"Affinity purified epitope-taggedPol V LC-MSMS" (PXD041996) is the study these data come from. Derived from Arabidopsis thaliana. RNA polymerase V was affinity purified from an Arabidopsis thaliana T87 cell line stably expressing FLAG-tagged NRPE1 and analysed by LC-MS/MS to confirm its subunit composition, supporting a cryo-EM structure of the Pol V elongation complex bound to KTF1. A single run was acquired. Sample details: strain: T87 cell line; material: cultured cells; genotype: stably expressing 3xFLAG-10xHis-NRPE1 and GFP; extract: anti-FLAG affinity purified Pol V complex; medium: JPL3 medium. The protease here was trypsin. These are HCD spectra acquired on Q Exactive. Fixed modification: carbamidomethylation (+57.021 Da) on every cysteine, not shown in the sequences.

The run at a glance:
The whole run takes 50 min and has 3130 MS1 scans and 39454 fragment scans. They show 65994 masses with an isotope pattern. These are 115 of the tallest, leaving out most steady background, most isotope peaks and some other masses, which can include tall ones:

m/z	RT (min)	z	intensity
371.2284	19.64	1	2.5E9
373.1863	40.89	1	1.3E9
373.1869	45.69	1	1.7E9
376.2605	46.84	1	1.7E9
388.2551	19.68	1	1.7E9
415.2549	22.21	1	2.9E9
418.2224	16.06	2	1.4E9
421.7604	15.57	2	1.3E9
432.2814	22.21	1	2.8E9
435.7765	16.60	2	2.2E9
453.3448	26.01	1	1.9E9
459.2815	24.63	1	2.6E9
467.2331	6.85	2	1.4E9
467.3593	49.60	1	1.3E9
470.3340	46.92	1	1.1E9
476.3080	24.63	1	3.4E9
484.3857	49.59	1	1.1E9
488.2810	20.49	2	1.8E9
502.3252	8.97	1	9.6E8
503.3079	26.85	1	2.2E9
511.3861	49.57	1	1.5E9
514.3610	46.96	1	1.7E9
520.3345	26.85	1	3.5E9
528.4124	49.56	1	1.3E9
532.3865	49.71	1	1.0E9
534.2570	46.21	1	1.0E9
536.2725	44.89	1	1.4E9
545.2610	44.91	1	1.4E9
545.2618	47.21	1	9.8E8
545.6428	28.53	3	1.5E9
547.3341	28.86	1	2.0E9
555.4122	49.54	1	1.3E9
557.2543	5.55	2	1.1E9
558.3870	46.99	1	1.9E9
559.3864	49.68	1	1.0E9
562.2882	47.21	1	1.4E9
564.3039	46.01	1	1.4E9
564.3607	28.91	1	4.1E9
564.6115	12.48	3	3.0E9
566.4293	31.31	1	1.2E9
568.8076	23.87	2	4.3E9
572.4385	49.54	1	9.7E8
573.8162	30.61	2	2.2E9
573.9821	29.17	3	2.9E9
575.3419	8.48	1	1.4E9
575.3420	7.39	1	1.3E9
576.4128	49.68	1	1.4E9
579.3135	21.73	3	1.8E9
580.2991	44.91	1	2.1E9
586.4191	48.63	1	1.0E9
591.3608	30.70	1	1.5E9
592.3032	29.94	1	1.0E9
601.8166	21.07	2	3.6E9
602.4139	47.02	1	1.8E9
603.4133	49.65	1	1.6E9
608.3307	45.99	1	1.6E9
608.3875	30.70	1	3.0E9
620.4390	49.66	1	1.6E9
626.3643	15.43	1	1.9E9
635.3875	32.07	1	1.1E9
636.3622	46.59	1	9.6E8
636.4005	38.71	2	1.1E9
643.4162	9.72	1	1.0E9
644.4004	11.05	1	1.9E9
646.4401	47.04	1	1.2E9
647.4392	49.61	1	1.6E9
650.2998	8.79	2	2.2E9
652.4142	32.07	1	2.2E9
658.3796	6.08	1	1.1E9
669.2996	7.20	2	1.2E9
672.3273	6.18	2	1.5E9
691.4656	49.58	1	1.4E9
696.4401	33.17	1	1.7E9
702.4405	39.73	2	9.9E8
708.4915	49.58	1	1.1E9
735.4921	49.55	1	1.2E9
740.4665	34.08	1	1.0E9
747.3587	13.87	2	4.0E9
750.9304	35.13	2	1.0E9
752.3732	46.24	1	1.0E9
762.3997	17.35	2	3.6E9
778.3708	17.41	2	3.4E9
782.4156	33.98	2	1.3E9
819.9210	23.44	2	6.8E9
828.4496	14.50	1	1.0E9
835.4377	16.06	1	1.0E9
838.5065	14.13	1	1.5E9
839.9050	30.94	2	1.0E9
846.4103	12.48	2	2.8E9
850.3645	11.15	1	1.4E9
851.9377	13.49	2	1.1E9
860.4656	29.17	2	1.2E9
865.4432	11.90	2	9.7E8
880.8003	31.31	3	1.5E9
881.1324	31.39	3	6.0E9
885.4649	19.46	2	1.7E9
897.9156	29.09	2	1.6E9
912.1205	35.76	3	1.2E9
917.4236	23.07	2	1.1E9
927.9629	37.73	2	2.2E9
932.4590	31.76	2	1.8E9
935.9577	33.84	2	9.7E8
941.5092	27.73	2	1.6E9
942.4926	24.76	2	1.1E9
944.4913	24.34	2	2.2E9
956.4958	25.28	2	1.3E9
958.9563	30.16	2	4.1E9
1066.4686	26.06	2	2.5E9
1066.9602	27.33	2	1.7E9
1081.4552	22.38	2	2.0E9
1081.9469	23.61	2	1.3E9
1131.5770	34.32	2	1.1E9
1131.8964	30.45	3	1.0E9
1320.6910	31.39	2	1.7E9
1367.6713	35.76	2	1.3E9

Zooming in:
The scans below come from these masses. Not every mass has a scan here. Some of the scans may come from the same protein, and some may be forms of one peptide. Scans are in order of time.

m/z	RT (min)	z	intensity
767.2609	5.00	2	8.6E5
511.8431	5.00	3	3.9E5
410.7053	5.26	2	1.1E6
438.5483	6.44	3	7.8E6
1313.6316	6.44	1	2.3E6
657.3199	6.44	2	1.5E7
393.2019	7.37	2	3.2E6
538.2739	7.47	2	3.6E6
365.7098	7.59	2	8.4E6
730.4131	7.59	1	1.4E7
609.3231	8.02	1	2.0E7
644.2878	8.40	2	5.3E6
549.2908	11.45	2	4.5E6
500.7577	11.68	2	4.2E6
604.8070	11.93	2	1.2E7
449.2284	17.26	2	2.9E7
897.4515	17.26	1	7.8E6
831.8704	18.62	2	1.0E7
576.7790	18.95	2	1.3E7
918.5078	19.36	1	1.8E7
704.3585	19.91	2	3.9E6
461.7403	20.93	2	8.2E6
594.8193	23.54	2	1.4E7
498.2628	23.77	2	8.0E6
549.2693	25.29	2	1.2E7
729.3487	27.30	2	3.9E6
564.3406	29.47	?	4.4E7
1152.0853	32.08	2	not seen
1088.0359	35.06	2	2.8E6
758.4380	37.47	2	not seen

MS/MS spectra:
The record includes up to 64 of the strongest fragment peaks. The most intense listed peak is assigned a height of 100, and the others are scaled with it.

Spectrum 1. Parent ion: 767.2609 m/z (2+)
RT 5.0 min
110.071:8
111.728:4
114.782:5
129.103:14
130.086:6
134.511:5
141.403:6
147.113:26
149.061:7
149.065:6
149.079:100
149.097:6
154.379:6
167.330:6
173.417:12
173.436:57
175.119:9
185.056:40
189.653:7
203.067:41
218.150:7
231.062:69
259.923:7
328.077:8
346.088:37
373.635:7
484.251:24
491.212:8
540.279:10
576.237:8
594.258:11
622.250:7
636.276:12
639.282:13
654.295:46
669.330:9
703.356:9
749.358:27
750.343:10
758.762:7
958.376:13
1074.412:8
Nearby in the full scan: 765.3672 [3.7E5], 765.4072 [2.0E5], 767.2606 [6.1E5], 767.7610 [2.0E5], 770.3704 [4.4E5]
Annotation: 110.071 is Imm-H; 129.103 is y(1)-H2O; 130.086 is y(1)-NH3; 147.113 is y(1); 203.067 is a(2); 218.150 is y(2); 231.062 is b(2); 328.077 is b(3)-H2O; 346.088 is b(3); 484.251 is y(4); 958.376 is y(8)
First choice: DDDDDDDEDHEAK [99%]

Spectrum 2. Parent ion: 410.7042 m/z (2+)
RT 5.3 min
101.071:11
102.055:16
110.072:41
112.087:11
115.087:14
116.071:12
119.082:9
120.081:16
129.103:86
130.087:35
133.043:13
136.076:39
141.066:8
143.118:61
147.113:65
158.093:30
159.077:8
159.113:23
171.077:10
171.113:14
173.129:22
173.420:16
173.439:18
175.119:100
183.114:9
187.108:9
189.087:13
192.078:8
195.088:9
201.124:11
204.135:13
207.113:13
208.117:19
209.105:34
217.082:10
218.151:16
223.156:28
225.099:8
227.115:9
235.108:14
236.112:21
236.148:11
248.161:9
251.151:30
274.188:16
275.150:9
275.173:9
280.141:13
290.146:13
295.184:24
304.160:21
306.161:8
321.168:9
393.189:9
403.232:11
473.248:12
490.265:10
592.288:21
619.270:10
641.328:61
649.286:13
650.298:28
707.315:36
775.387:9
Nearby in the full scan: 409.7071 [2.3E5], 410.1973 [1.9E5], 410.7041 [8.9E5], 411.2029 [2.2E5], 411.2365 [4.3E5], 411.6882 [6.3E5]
Annotation: 101.071 is Imm-Q; 129.103 is y(1)-H2O; 130.087 is y(1)-NH3; 133.043 is Imm-C(cam); 143.118 is a(2); 147.113 is y(1); 171.113 is b(2); 187.108 is y(2)-NH3; 204.135 is y(2); 275.173 is y(3); 403.232 is y(4); 490.265 is y(5); 650.298 is y(6); 707.315 is y(7)
First choice: IGCSQAGK [99%]

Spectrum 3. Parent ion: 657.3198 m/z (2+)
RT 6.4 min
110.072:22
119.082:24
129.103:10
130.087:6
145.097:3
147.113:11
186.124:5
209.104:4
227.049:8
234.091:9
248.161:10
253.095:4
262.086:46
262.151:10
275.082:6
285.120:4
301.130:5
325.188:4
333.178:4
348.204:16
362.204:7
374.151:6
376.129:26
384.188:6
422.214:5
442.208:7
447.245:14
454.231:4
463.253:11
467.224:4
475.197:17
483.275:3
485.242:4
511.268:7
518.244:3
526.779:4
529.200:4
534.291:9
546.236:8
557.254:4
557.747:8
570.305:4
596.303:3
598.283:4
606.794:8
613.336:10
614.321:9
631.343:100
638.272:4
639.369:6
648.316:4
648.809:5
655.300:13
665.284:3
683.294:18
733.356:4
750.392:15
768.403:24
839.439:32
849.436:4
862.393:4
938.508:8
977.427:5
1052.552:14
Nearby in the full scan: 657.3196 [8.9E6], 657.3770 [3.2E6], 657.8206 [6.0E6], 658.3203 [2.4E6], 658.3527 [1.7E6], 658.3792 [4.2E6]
Annotation: 110.072 is Imm-H; 129.103 is y(1)-H2O; 130.087 is y(1)-NH3; 147.113 is y(1); 209.104 is int AH; 234.091 is a(2); 248.161 is y(2); 262.086 is b(2); 275.082 is int CN; 362.204 is y(3); 374.151 is int CNV; 376.129 is b(3); 384.188 is int PATN; 422.214 is int NVAH; 463.253 is y(4); 475.197 is b(4); 518.244 is a(5); 526.779 is y(10)++; 534.291 is y(5); 546.236 is b(5); 598.283 is y(11)-NH3++; 606.794 is y(11)++; 613.336 is y(6)-H2O; 614.321 is y(6)-NH3; 631.343 is y(6); 648.316 is prec-H2O++; 648.809 is prec-NH3++; 655.300 is a(6); 665.284 is b(6)-H2O; 683.294 is b(6); 750.392 is y(7)-H2O; 768.403 is y(7); 839.439 is y(8); 938.508 is y(9); 1052.552 is y(10)
First choice: TCNVAHPATNTK [99%]

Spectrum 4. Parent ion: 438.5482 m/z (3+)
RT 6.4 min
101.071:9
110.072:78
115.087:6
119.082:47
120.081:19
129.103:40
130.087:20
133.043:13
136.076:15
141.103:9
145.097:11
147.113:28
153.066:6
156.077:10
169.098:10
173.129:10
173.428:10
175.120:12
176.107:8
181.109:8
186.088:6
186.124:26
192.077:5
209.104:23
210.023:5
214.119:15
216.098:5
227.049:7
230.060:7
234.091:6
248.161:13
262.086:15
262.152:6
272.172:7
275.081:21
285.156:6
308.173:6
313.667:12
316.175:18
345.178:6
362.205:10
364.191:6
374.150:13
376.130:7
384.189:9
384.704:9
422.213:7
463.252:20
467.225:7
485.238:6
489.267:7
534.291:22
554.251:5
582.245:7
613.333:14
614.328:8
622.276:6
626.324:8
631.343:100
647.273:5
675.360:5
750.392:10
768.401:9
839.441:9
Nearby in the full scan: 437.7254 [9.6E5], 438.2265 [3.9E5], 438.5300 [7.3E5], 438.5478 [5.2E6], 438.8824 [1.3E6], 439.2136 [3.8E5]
The same neutral mass as scan 3, at another charge and at about the same time. Shared peaks include that scan's y(1), y(2), y(3), y(4), y(5), y(6), y(7) and y(8).
Annotation: 110.072 is Imm-H; 129.103 is y(1)-H2O; 130.087 is y(1)-NH3; 133.043 is Imm-C(cam); 141.103 is int PA-CO; 147.113 is y(1); 169.098 is int PA; 181.109 is int AH-CO; 186.124 is int NV-CO; 209.104 is int AH; 214.119 is int NV; 216.098 is int TN; 234.091 is a(2); 248.161 is y(2); 262.086 is b(2); 275.081 is int CN; 285.156 is int NVA; 308.173 is int VAH; 316.175 is y(6)++; 345.178 is y(3)-NH3; 362.205 is y(3); 374.150 is int CNV; 376.130 is b(3); 384.189 is int PATN; 384.704 is y(7)++; 422.213 is int NVAH; 463.252 is y(4); 485.238 is int PATNT; 534.291 is y(5); 613.333 is y(6)-H2O; 631.343 is y(6); 750.392 is y(7)-H2O; 768.401 is y(7); 839.441 is y(8)
First choice: TCNVAHPATNTK [99%]

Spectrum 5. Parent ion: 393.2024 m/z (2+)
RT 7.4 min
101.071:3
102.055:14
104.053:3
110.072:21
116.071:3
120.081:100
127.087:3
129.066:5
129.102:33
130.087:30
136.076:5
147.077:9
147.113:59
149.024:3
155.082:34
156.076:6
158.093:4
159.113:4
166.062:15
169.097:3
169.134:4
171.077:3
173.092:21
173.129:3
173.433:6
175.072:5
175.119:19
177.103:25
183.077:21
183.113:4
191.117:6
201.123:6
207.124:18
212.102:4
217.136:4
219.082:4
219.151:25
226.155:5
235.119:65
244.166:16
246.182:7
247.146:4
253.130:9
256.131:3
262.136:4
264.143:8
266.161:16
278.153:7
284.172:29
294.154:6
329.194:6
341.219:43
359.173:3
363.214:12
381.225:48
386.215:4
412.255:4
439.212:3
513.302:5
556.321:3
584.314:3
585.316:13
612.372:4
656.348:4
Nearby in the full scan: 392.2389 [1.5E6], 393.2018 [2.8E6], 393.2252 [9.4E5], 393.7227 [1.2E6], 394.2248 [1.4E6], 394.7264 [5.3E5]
Annotation: 101.071 is int AG-CO; 102.055 is a(1); 110.072 is Imm-H; 120.081 is Imm-F; 129.066 is int AG; 129.102 is y(1)-H2O; 130.087 is y(1)-NH3; 147.113 is y(1); 173.092 is a(2); 183.077 is b(2)-H2O; 207.124 is int PH-CO; 235.119 is int PH; 266.161 is y(2)-H2O; 284.172 is y(2); 363.214 is y(3)-H2O; 381.225 is y(3); 439.212 is int GFPH; 585.316 is y(5); 656.348 is y(6)
First choice: EAGFPHK [90%]

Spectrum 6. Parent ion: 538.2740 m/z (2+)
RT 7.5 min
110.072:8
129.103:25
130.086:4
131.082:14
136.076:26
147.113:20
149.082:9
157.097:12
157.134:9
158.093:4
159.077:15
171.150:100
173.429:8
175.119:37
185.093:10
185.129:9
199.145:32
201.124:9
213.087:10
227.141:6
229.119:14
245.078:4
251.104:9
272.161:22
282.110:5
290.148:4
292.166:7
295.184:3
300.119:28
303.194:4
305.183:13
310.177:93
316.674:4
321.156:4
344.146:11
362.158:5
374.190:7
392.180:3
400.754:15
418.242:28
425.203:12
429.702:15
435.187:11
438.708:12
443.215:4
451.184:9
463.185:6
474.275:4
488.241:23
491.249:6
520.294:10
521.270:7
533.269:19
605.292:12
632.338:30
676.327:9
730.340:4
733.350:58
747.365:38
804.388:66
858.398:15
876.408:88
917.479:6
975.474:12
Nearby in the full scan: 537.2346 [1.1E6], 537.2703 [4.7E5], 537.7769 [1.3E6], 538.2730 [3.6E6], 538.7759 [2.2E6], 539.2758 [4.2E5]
Annotation: 129.103 is y(1)-H2O; 130.086 is y(1)-NH3; 131.082 is a(2); 147.113 is y(1); 159.077 is b(2); 201.124 is y(2)-NH3; 272.161 is b(3); 305.183 is y(3); 491.249 is y(5); 605.292 is y(6); 676.327 is y(7); 733.350 is y(8); 804.388 is y(9); 858.398 is b(10); 917.479 is y(10)
First choice: SAIAGANGESAK [99%]
Likely co-fragmented peptide: VVEDVDKDR (2+), giving 175.119 is y(1); 199.145 is b(2); 290.148 is y(2); 418.242 is y(3); 443.215 is b(4); 533.269 is y(4); 632.338 is y(5); 747.365 is y(6); 876.408 is y(7); 975.474 is y(8)

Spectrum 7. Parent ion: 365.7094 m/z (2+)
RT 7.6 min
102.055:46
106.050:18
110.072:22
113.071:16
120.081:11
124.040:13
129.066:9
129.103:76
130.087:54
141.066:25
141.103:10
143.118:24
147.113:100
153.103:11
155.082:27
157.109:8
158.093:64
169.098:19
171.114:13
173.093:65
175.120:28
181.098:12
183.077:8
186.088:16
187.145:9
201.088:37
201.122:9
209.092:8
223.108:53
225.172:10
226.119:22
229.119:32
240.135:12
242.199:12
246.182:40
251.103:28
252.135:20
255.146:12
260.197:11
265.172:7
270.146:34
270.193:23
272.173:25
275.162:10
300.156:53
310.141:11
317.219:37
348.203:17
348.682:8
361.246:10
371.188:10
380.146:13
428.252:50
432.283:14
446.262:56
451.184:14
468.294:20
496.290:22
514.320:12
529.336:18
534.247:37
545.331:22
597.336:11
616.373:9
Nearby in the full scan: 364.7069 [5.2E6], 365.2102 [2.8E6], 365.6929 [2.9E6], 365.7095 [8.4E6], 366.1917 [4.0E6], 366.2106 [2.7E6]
Annotation: 102.055 is Imm-E; 129.103 is y(1)-H2O; 130.087 is y(1)-NH3; 147.113 is y(1); 158.093 is a(2); 186.088 is b(2); 246.182 is y(2); 300.156 is int AVE; 317.219 is y(3); 428.252 is y(4)-H2O; 446.262 is y(4); 545.331 is y(5); 616.373 is y(6)
First choice: NAVEAVK [99%]

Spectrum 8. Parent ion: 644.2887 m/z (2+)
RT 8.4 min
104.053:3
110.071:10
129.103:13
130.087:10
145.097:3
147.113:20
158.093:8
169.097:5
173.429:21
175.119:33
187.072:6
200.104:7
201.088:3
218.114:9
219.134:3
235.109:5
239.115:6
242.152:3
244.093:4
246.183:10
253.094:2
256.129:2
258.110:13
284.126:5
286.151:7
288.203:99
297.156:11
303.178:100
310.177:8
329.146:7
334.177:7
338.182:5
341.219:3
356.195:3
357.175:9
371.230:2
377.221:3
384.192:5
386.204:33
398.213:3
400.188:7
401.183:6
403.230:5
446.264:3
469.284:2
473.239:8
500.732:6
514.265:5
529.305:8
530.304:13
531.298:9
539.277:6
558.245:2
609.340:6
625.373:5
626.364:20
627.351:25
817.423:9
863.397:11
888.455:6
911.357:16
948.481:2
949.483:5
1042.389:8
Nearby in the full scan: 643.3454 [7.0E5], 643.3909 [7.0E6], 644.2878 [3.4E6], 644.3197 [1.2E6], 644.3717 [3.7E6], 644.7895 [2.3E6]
Annotation: 104.053 is Imm-M; 110.071 is Imm-H; 129.103 is y(1)-H2O; 130.087 is y(1)-NH3; 145.097 is a(2); 147.113 is y(1); 246.183 is y(2); 377.221 is y(3); 500.732 is y(9)++; 558.245 is y(10)++; 863.397 is y(8); 911.357 is b(9); 1042.389 is b(10)
First choice: TADHGNAEDMVK [85%]

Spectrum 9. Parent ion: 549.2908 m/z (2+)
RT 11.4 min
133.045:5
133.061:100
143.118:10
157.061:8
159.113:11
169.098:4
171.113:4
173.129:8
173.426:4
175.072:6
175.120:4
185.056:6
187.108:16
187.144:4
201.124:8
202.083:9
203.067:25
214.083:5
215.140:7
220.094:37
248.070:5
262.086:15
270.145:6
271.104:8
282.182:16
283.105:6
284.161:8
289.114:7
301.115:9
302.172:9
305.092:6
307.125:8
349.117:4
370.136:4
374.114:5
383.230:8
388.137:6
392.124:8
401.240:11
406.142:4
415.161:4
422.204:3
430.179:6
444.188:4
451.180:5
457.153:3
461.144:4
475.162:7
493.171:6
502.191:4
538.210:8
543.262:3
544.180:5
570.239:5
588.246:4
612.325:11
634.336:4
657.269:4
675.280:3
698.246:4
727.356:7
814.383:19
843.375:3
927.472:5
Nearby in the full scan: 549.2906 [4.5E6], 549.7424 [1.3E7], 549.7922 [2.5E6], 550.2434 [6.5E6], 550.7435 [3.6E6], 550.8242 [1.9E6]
Annotation: 143.118 is a(2); 171.113 is b(2); 175.120 is y(1); 612.325 is y(6); 727.356 is y(7); 814.383 is y(8); 927.472 is y(9)
First choice: GLLSDGGVHSR [80%]

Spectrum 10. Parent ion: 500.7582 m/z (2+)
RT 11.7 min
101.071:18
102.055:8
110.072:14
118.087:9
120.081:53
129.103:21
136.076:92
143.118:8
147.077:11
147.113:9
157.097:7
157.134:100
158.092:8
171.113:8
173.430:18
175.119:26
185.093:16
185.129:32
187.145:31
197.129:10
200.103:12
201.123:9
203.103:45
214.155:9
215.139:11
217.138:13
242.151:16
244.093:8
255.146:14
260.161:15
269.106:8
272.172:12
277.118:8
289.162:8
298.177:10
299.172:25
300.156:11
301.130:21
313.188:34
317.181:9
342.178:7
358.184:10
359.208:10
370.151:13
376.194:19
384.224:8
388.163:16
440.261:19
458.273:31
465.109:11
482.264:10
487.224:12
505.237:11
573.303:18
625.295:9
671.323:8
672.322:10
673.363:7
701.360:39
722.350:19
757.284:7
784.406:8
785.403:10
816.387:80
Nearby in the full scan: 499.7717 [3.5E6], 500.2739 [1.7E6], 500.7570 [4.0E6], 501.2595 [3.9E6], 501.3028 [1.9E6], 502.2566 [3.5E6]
Annotation: 157.134 is a(2); 158.092 is y(1)-NH3; 175.119 is y(1); 185.129 is b(2); 244.093 is int DGA; 255.146 is y(2)-NH3; 272.172 is y(2); 300.156 is b(3); 342.178 is y(3)-NH3; 359.208 is y(3); 440.261 is y(4)-H2O; 458.273 is y(4); 573.303 is y(5); 701.360 is y(7); 816.387 is y(8)
First choice: AIDGADVSPR [99%]

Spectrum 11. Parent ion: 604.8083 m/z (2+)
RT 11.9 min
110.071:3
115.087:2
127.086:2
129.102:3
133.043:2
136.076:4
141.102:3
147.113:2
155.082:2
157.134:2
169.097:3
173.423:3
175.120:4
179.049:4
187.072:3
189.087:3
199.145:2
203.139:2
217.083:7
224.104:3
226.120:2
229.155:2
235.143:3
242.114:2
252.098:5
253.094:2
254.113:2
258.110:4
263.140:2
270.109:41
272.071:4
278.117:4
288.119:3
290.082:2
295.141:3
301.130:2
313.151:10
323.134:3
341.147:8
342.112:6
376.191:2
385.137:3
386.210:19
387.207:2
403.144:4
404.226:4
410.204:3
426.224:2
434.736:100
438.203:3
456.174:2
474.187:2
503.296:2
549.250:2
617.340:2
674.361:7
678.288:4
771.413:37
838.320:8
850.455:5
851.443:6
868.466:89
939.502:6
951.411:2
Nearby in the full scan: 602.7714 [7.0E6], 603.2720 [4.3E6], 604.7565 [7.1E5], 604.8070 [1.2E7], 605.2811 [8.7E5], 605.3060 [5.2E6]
Annotation: 127.086 is int GP-CO; 141.102 is int PA-CO; 155.082 is int GP; 169.097 is int PA; 175.120 is y(1); 226.120 is int GPA; 242.114 is a(3); 252.098 is b(3)-H2O; 270.109 is b(3); 313.151 is a(4); 323.134 is b(4)-H2O; 341.147 is b(4); 386.210 is y(8)++; 404.226 is y(4); 410.204 is a(5); 426.224 is y(9)-NH3++; 434.736 is y(9)++; 438.203 is b(5); 503.296 is y(5); 617.340 is y(6); 674.361 is y(7); 771.413 is y(8); 850.455 is y(9)-H2O; 851.443 is y(9)-NH3; 868.466 is y(9); 939.502 is y(10)
First choice: DGPAPPGNVGATR [99%]

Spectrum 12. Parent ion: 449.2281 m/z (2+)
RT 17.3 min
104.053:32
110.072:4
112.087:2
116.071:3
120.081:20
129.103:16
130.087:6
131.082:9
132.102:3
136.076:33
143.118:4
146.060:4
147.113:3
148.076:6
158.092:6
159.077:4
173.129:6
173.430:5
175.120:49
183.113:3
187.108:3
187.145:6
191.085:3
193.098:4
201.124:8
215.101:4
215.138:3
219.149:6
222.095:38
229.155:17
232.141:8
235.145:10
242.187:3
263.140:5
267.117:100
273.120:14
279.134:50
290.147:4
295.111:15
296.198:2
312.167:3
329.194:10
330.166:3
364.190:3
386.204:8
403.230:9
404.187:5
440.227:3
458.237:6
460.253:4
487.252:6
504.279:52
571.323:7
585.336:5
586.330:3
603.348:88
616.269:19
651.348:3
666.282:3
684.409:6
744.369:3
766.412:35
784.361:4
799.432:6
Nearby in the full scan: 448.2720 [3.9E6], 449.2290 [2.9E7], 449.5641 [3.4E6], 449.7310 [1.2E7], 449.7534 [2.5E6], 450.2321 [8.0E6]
Annotation: 104.053 is Imm-M; 112.087 is Imm-R-NH3; 136.076 is Imm-Y; 158.092 is y(1)-NH3; 173.129 is int VT-CO; 175.120 is y(1); 183.113 is int VT-H2O; 187.145 is int TL-CO; 201.124 is int VT; 215.138 is int TL; 235.145 is int YV-CO; 263.140 is int YV; 267.117 is a(2); 273.120 is y(2)-NH3; 290.147 is y(2); 295.111 is b(2); 330.166 is int TLD; 364.190 is int YVT; 386.204 is y(3)-NH3; 403.230 is y(3); 440.227 is prec-H2O++; 487.252 is y(4)-NH3; 504.279 is y(4); 585.336 is y(5)-H2O; 603.348 is y(5); 766.412 is y(6)
First choice: MYVTLDR [99%]

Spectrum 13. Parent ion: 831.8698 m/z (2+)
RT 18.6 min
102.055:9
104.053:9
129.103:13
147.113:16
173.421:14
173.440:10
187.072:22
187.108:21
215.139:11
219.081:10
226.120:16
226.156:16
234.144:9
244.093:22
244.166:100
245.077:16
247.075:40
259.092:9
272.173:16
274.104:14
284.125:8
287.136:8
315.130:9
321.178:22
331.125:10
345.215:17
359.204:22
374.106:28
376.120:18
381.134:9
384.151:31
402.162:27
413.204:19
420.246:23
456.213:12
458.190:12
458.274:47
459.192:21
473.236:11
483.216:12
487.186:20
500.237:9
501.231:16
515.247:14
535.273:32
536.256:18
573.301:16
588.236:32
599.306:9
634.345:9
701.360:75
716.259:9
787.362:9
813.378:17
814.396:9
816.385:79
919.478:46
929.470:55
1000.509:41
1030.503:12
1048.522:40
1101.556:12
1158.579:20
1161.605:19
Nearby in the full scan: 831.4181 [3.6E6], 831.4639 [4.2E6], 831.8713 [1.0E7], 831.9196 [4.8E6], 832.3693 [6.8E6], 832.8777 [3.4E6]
Compared with scan 10, the neutral mass is about 662.22 Da heavier. Shared peaks include scan 10's y(2), y(3), y(4), y(5), y(7) and y(8).
Annotation: 102.055 is Imm-E; 104.053 is Imm-M; 219.081 is a(2); 244.093 is int DGA; 247.075 is b(2); 272.173 is y(2); 359.204 is y(3); 376.120 is b(3); 458.274 is y(4); 573.301 is y(5); 701.360 is y(7); 716.259 is b(7)-H2O; 816.385 is y(8); 929.470 is y(9); 1000.509 is y(10); 1101.556 is y(11); 1158.579 is y(12)
First choice: MDEEGTAIDGADVSPR [99%]

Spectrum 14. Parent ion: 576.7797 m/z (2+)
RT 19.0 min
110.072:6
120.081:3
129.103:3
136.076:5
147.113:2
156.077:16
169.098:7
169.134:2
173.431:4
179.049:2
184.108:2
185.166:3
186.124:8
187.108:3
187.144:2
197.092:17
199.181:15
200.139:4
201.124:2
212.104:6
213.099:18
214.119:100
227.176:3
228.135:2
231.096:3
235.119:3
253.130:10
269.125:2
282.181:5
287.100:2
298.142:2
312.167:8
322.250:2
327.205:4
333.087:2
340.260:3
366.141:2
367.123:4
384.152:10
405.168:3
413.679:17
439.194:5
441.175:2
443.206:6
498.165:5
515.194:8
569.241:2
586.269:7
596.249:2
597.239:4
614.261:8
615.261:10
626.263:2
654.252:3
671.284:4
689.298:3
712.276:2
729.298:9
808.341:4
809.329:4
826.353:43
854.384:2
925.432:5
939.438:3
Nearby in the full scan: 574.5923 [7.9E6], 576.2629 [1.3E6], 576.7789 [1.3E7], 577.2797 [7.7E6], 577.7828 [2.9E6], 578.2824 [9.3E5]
Annotation: 110.072 is Imm-H; 156.077 is y(1); 184.108 is int PN-CO; 186.124 is a(2); 197.092 is b(2)-NH3; 200.139 is int NI-CO; 212.104 is int PN; 213.099 is y(2); 214.119 is b(2); 228.135 is int NI; 269.125 is int PNG; 287.100 is int NGD; 312.167 is y(3); 327.205 is b(3); 384.152 is int PNGD; 405.168 is y(8)-NH3++; 413.679 is y(8)++; 443.206 is y(4); 515.194 is int PNGDM; 597.239 is y(6)-H2O; 614.261 is int PNGDMV; 615.261 is y(6); 712.276 is y(7)-NH3; 729.298 is y(7); 808.341 is y(8)-H2O; 809.329 is y(8)-NH3; 826.353 is y(8); 939.438 is y(9)
First choice: VNIPNGDMVGH [70%] / VNLPNGDMVGH [30%]

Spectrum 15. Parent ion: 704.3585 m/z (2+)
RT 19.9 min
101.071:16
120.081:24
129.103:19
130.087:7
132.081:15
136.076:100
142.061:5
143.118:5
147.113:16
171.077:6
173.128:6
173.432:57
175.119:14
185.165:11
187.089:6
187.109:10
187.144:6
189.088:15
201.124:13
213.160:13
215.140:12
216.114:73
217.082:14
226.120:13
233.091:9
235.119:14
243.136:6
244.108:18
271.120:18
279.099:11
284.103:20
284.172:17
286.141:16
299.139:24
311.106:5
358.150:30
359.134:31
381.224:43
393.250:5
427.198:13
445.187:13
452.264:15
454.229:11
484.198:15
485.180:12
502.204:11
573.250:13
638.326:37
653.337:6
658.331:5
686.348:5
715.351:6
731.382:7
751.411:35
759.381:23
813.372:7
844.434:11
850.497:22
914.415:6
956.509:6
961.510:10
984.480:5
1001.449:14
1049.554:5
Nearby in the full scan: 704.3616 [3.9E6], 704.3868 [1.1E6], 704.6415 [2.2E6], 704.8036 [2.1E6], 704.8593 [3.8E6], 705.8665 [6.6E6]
Annotation: 101.071 is Imm-Q; 129.103 is y(1)-H2O; 130.087 is y(1)-NH3; 147.113 is y(1); 216.114 is a(2); 244.108 is b(2); 284.172 is y(2); 359.134 is b(3); 381.224 is y(3); 452.264 is y(4); 638.326 is y(6); 751.411 is y(7); 961.510 is y(9)-NH3
First choice: GWDAQVLGEAPHK [99%]

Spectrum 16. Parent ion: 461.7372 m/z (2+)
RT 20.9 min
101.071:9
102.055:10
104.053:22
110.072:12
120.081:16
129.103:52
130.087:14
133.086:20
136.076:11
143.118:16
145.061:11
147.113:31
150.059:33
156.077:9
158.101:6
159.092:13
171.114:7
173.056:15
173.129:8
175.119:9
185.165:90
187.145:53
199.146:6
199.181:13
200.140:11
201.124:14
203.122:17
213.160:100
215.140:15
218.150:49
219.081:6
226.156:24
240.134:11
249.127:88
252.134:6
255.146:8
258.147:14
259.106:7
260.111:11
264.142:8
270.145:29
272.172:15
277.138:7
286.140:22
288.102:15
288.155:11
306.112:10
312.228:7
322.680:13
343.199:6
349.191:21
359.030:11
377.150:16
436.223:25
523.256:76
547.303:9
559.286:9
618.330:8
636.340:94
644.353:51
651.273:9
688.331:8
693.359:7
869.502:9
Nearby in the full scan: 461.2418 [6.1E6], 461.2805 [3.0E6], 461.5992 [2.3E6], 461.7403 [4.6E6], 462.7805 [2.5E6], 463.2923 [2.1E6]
Annotation: 104.053 is Imm-M; 129.103 is y(1)-H2O; 130.087 is y(1)-NH3; 145.061 is a(2); 147.113 is y(1); 173.056 is b(2); 200.140 is y(2)-H2O; 201.124 is y(2)-NH3; 218.150 is y(2); 258.147 is a(3); 270.145 is int LSS-H2O; 286.140 is b(3); 288.102 is int SSM-H2O; 288.155 is int LSS; 306.112 is int SSM; 349.191 is y(3); 377.150 is int SSMA; 436.223 is y(4); 523.256 is y(5); 618.330 is y(6)-H2O; 636.340 is y(6)
First choice: DGILSSMAK at M+1 [90%]

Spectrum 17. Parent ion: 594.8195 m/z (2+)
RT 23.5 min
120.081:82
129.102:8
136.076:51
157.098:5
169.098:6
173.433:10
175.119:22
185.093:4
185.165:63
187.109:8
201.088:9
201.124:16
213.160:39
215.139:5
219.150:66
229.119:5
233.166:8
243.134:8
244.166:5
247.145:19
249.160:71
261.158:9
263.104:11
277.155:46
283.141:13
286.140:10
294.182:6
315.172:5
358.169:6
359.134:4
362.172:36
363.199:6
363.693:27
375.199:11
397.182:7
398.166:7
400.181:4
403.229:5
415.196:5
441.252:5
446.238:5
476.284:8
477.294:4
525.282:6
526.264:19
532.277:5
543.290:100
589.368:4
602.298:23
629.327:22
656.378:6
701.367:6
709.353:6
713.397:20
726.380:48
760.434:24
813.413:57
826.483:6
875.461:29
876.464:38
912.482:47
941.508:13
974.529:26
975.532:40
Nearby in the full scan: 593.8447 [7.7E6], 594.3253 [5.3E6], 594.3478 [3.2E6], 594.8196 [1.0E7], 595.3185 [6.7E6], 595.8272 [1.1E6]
Annotation: 136.076 is Imm-Y; 175.119 is y(1); 249.160 is a(2); 277.155 is b(2); 363.693 is y(6)++; 403.229 is y(3); 532.277 is y(4); 629.327 is y(5); 709.353 is y(6)-NH3; 726.380 is y(6); 813.413 is y(7); 912.482 is y(8)
First choice: YLVSPPEIDR [99%]
Likely co-fragmented peptide: FVDIGIPANNK (2+), giving 247.145 is b(2); 261.158 is y(2); 362.172 is b(3); 375.199 is y(3); 446.238 is y(4); 543.290 is y(5); 656.378 is y(6); 713.397 is y(7); 826.483 is y(8); 941.508 is y(9)

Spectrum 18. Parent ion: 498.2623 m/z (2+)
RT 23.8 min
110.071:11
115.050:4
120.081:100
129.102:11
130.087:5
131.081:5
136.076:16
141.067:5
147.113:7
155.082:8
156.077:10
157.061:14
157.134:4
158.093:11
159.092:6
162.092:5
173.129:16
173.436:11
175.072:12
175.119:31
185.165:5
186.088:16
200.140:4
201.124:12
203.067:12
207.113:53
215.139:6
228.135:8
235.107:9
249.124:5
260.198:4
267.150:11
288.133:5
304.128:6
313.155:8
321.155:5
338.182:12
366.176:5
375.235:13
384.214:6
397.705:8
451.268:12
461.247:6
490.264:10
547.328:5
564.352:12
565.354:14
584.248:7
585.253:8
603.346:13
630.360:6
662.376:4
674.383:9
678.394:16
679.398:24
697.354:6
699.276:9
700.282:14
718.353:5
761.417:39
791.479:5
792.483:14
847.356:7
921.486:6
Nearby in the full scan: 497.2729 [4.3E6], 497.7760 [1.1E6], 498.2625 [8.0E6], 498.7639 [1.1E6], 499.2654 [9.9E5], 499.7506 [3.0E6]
Annotation: 120.081 is Imm-F; 158.093 is y(1)-NH3; 175.119 is y(1); 207.113 is a(2); 235.107 is b(2); 304.128 is b(3)-H2O; 375.235 is y(3); 490.264 is y(4); 603.346 is y(5); 674.383 is y(6); 761.417 is y(7)
First choice: SFSALDSLR [99%]

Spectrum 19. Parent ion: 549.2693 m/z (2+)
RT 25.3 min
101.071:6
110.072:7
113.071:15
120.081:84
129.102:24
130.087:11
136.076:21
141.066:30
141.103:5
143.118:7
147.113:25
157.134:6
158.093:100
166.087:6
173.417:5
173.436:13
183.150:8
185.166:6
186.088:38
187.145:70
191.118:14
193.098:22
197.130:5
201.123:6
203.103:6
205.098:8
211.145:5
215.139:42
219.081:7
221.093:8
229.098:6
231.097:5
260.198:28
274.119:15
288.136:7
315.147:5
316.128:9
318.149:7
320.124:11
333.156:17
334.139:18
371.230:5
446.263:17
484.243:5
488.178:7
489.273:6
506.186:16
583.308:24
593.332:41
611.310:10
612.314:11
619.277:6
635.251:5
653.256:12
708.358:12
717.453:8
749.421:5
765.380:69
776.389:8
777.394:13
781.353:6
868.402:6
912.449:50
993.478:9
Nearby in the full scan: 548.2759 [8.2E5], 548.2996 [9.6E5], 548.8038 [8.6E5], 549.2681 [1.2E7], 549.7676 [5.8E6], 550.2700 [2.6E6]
Annotation: 120.081 is Imm-F; 129.102 is y(1)-H2O; 130.087 is y(1)-NH3; 147.113 is y(1); 158.093 is a(2); 186.088 is b(2); 205.098 is int FG; 260.198 is y(2); 315.147 is b(3)-H2O; 316.128 is b(3)-NH3; 320.124 is int FGD; 333.156 is b(3); 334.139 is int FGE; 371.230 is y(3)-H2O; 446.263 is y(4); 488.178 is b(5)-NH3; 593.332 is y(5); 635.251 is b(6)-NH3; 708.358 is y(6); 765.380 is y(7); 912.449 is y(8)
First choice: NAFGDFGEIK [99%]

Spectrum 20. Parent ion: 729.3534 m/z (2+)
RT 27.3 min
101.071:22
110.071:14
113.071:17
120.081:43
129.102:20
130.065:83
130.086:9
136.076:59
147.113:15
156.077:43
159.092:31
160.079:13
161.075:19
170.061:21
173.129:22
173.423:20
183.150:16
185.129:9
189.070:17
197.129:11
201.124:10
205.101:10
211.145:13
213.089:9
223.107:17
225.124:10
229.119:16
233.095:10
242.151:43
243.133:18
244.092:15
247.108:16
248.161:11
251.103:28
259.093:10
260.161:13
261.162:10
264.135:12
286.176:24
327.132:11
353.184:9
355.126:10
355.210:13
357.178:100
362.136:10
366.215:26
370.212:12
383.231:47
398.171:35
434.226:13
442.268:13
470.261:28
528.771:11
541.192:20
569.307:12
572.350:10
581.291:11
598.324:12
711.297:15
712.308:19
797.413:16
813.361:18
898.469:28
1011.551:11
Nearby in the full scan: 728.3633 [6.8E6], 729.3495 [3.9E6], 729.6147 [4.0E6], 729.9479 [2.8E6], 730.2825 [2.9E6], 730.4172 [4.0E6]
Annotation: 110.071 is Imm-H; 129.102 is y(1)-H2O; 130.086 is y(1)-NH3; 147.113 is y(1); 161.075 is a(2); 189.070 is b(2); 201.124 is y(2)-NH3; 355.210 is y(3); 569.307 is y(5); 797.413 is y(7); 898.469 is y(8); 1011.551 is y(9)
First choice: GMEELTDIVDHAK [90%]

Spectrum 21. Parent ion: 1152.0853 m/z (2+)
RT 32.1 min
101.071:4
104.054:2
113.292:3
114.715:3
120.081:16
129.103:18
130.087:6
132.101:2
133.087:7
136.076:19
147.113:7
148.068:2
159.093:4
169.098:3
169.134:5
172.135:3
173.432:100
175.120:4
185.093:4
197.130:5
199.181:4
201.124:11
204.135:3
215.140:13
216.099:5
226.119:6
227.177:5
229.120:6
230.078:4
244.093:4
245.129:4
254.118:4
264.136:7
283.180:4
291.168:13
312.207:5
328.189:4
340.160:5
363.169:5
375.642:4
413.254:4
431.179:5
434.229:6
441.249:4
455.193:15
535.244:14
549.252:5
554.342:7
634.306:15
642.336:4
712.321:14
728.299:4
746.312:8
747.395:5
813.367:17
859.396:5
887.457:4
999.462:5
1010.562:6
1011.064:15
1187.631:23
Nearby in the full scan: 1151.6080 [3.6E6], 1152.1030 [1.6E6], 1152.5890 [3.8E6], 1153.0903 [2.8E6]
Annotation: 101.071 is Imm-Q; 120.081 is Imm-F; 129.103 is y(1)-H2O; 130.087 is y(1)-NH3; 136.076 is Imm-Y; 147.113 is y(1); 204.135 is y(2); 226.119 is int PGA; 291.168 is y(3); 328.189 is int IVD; 340.160 is int PGAN; 431.179 is int VDES; 441.249 is int PPFV; 455.193 is int PGAND; 535.244 is y(5); 634.306 is y(6); 712.321 is b(7); 747.395 is y(7); 1187.631 is y(11)
First choice: KEPGANDQYLPPFVIVDESGK [90%]

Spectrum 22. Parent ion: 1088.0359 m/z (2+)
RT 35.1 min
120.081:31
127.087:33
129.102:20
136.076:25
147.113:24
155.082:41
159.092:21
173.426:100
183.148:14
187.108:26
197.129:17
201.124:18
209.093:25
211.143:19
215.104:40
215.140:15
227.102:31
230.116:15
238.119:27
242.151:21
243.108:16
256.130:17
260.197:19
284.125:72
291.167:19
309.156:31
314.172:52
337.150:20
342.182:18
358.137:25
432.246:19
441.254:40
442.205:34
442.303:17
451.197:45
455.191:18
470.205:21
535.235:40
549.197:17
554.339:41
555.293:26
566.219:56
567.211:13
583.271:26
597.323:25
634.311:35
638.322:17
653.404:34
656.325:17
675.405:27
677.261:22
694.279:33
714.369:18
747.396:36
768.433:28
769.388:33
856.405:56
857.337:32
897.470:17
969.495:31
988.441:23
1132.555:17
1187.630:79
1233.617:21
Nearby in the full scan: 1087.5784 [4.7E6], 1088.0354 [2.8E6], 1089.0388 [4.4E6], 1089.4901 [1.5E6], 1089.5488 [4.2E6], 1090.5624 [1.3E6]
Compared with scan 21, this peptide measures about 128.10 Da lighter. Shared peaks include scan 21's y(1), y(3), y(5), y(6), y(7) and y(11).
Annotation: 120.081 is Imm-F; 129.102 is y(1)-H2O; 136.076 is Imm-Y; 147.113 is y(1); 187.108 is y(2)-NH3; 209.093 is b(2)-H2O; 227.102 is b(2); 243.108 is int GAN; 256.130 is a(3); 284.125 is b(3); 291.167 is y(3); 337.150 is b(4)-H2O; 342.182 is int PPF; 358.137 is int NDQ; 451.197 is b(5)-H2O; 455.191 is int PGAND; 535.235 is y(5); 554.339 is int PPFVI; 566.219 is b(6)-H2O; 567.211 is b(6)-NH3; 634.311 is y(6); 653.404 is int PPFVIV; 694.279 is b(7)-H2O; 747.396 is y(7); 857.337 is b(8)-H2O; 988.441 is b(9); 1187.630 is y(11)
First choice: EPGANDQYLPPFVIVDESGK [90%]

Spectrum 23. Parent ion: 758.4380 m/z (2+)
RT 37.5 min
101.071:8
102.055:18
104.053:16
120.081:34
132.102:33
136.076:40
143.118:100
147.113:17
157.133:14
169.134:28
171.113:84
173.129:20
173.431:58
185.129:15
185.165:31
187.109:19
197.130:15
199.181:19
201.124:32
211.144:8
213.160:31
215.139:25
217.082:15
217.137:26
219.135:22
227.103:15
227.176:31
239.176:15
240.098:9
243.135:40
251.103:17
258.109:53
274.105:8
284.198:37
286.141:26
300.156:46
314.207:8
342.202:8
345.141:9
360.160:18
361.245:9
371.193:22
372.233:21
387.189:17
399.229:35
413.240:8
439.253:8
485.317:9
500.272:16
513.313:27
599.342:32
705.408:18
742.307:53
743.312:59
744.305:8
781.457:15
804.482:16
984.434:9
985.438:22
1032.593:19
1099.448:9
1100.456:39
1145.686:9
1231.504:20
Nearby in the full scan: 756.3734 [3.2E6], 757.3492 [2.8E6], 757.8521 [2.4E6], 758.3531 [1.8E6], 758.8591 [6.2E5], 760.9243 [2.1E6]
Annotation: 147.113 is y(1); 240.098 is b(3)-H2O; 258.109 is b(3); 361.245 is y(3); 371.193 is b(4); 705.408 is y(7); 804.482 is y(8); 1032.593 is y(10); 1145.686 is y(11)
First choice: ADAILDLVSSGITLK [90%]

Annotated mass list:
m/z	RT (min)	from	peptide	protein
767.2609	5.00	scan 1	DDDDDDDEDHEAK	PHOS34
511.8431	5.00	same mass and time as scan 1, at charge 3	DDDDDDDEDHEAK	PHOS34
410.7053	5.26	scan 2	IGCSQAGK	At4g39280
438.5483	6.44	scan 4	TCNVAHPATNTK	-
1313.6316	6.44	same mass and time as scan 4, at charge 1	TCNVAHPATNTK	-
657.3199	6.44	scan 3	TCNVAHPATNTK	-
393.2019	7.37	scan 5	EAGFPHK	PHOS34
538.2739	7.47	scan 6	SAIAGANGESAK	Y14
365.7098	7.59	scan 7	NAVEAVK	PGM1
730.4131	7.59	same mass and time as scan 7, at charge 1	NAVEAVK	PGM1
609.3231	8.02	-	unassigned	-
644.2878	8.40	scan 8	TADHGNAEDMVK	PGM1 (or a close relative)
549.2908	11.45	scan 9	GLLSDGGVHSR (uncertain)	PGM1 (or a close relative), if the peptide is right
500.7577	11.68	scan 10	AIDGADVSPR	Y14
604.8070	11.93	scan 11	DGPAPPGNVGATR	PHOS34
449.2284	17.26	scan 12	MYVTLDR	PGM1
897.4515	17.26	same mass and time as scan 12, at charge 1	MYVTLDR	PGM1
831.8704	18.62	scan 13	MDEEGTAIDGADVSPR	Y14
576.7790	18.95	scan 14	VNIPNGDMVGH (I or L uncertain)	PGM1 (or a close relative)
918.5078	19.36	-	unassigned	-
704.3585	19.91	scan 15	GWDAQVLGEAPHK	PGM1 (or a close relative)
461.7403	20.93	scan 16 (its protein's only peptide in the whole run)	DGILSSMAK at M+1	ALAAT2 (rests on one peptide)
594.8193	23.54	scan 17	YLVSPPEIDR	PGM1
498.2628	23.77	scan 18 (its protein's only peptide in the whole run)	SFSALDSLR	RGTA1 (or a close relative) (rests on one peptide)
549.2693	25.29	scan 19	NAFGDFGEIK	Y14
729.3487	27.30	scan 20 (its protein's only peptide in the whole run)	GMEELTDIVDHAK	At3g12260 (rests on one peptide)
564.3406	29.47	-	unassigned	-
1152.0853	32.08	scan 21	KEPGANDQYLPPFVIVDESGK	PGM1
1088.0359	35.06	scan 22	EPGANDQYLPPFVIVDESGK	PGM1
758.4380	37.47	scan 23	ADAILDLVSSGITLK	HISN1A

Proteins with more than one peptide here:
- Scans 1, 5 and 11: 3 peptides of Universal stress protein PHOS34 (PHOS34, Q8L4N1). These scans cover residues 136-142, 210-222 and 233-245 of its 260 residues.
- Scans 6, 10, 13 and 19: 4 peptides of RNA-binding protein Y14 (Y14, F4I9J7). These scans cover residues 19-34, 42-53 and 113-122 of its 202 residues.
- Scans 7, 8, 12, 14, 15, 17, 21 and 22: 8 peptides of 2,3-bisphosphoglycerate-independent phosphoglycerate mutase 1 (PGM1, O04499). These scans cover residues 206-212, 223-235, 238-244, 248-268, 330-339, 423-433 and 468-479 of its 557 residues. 3 of the peptides could also come from a close relative. Scan 9 may belong here too.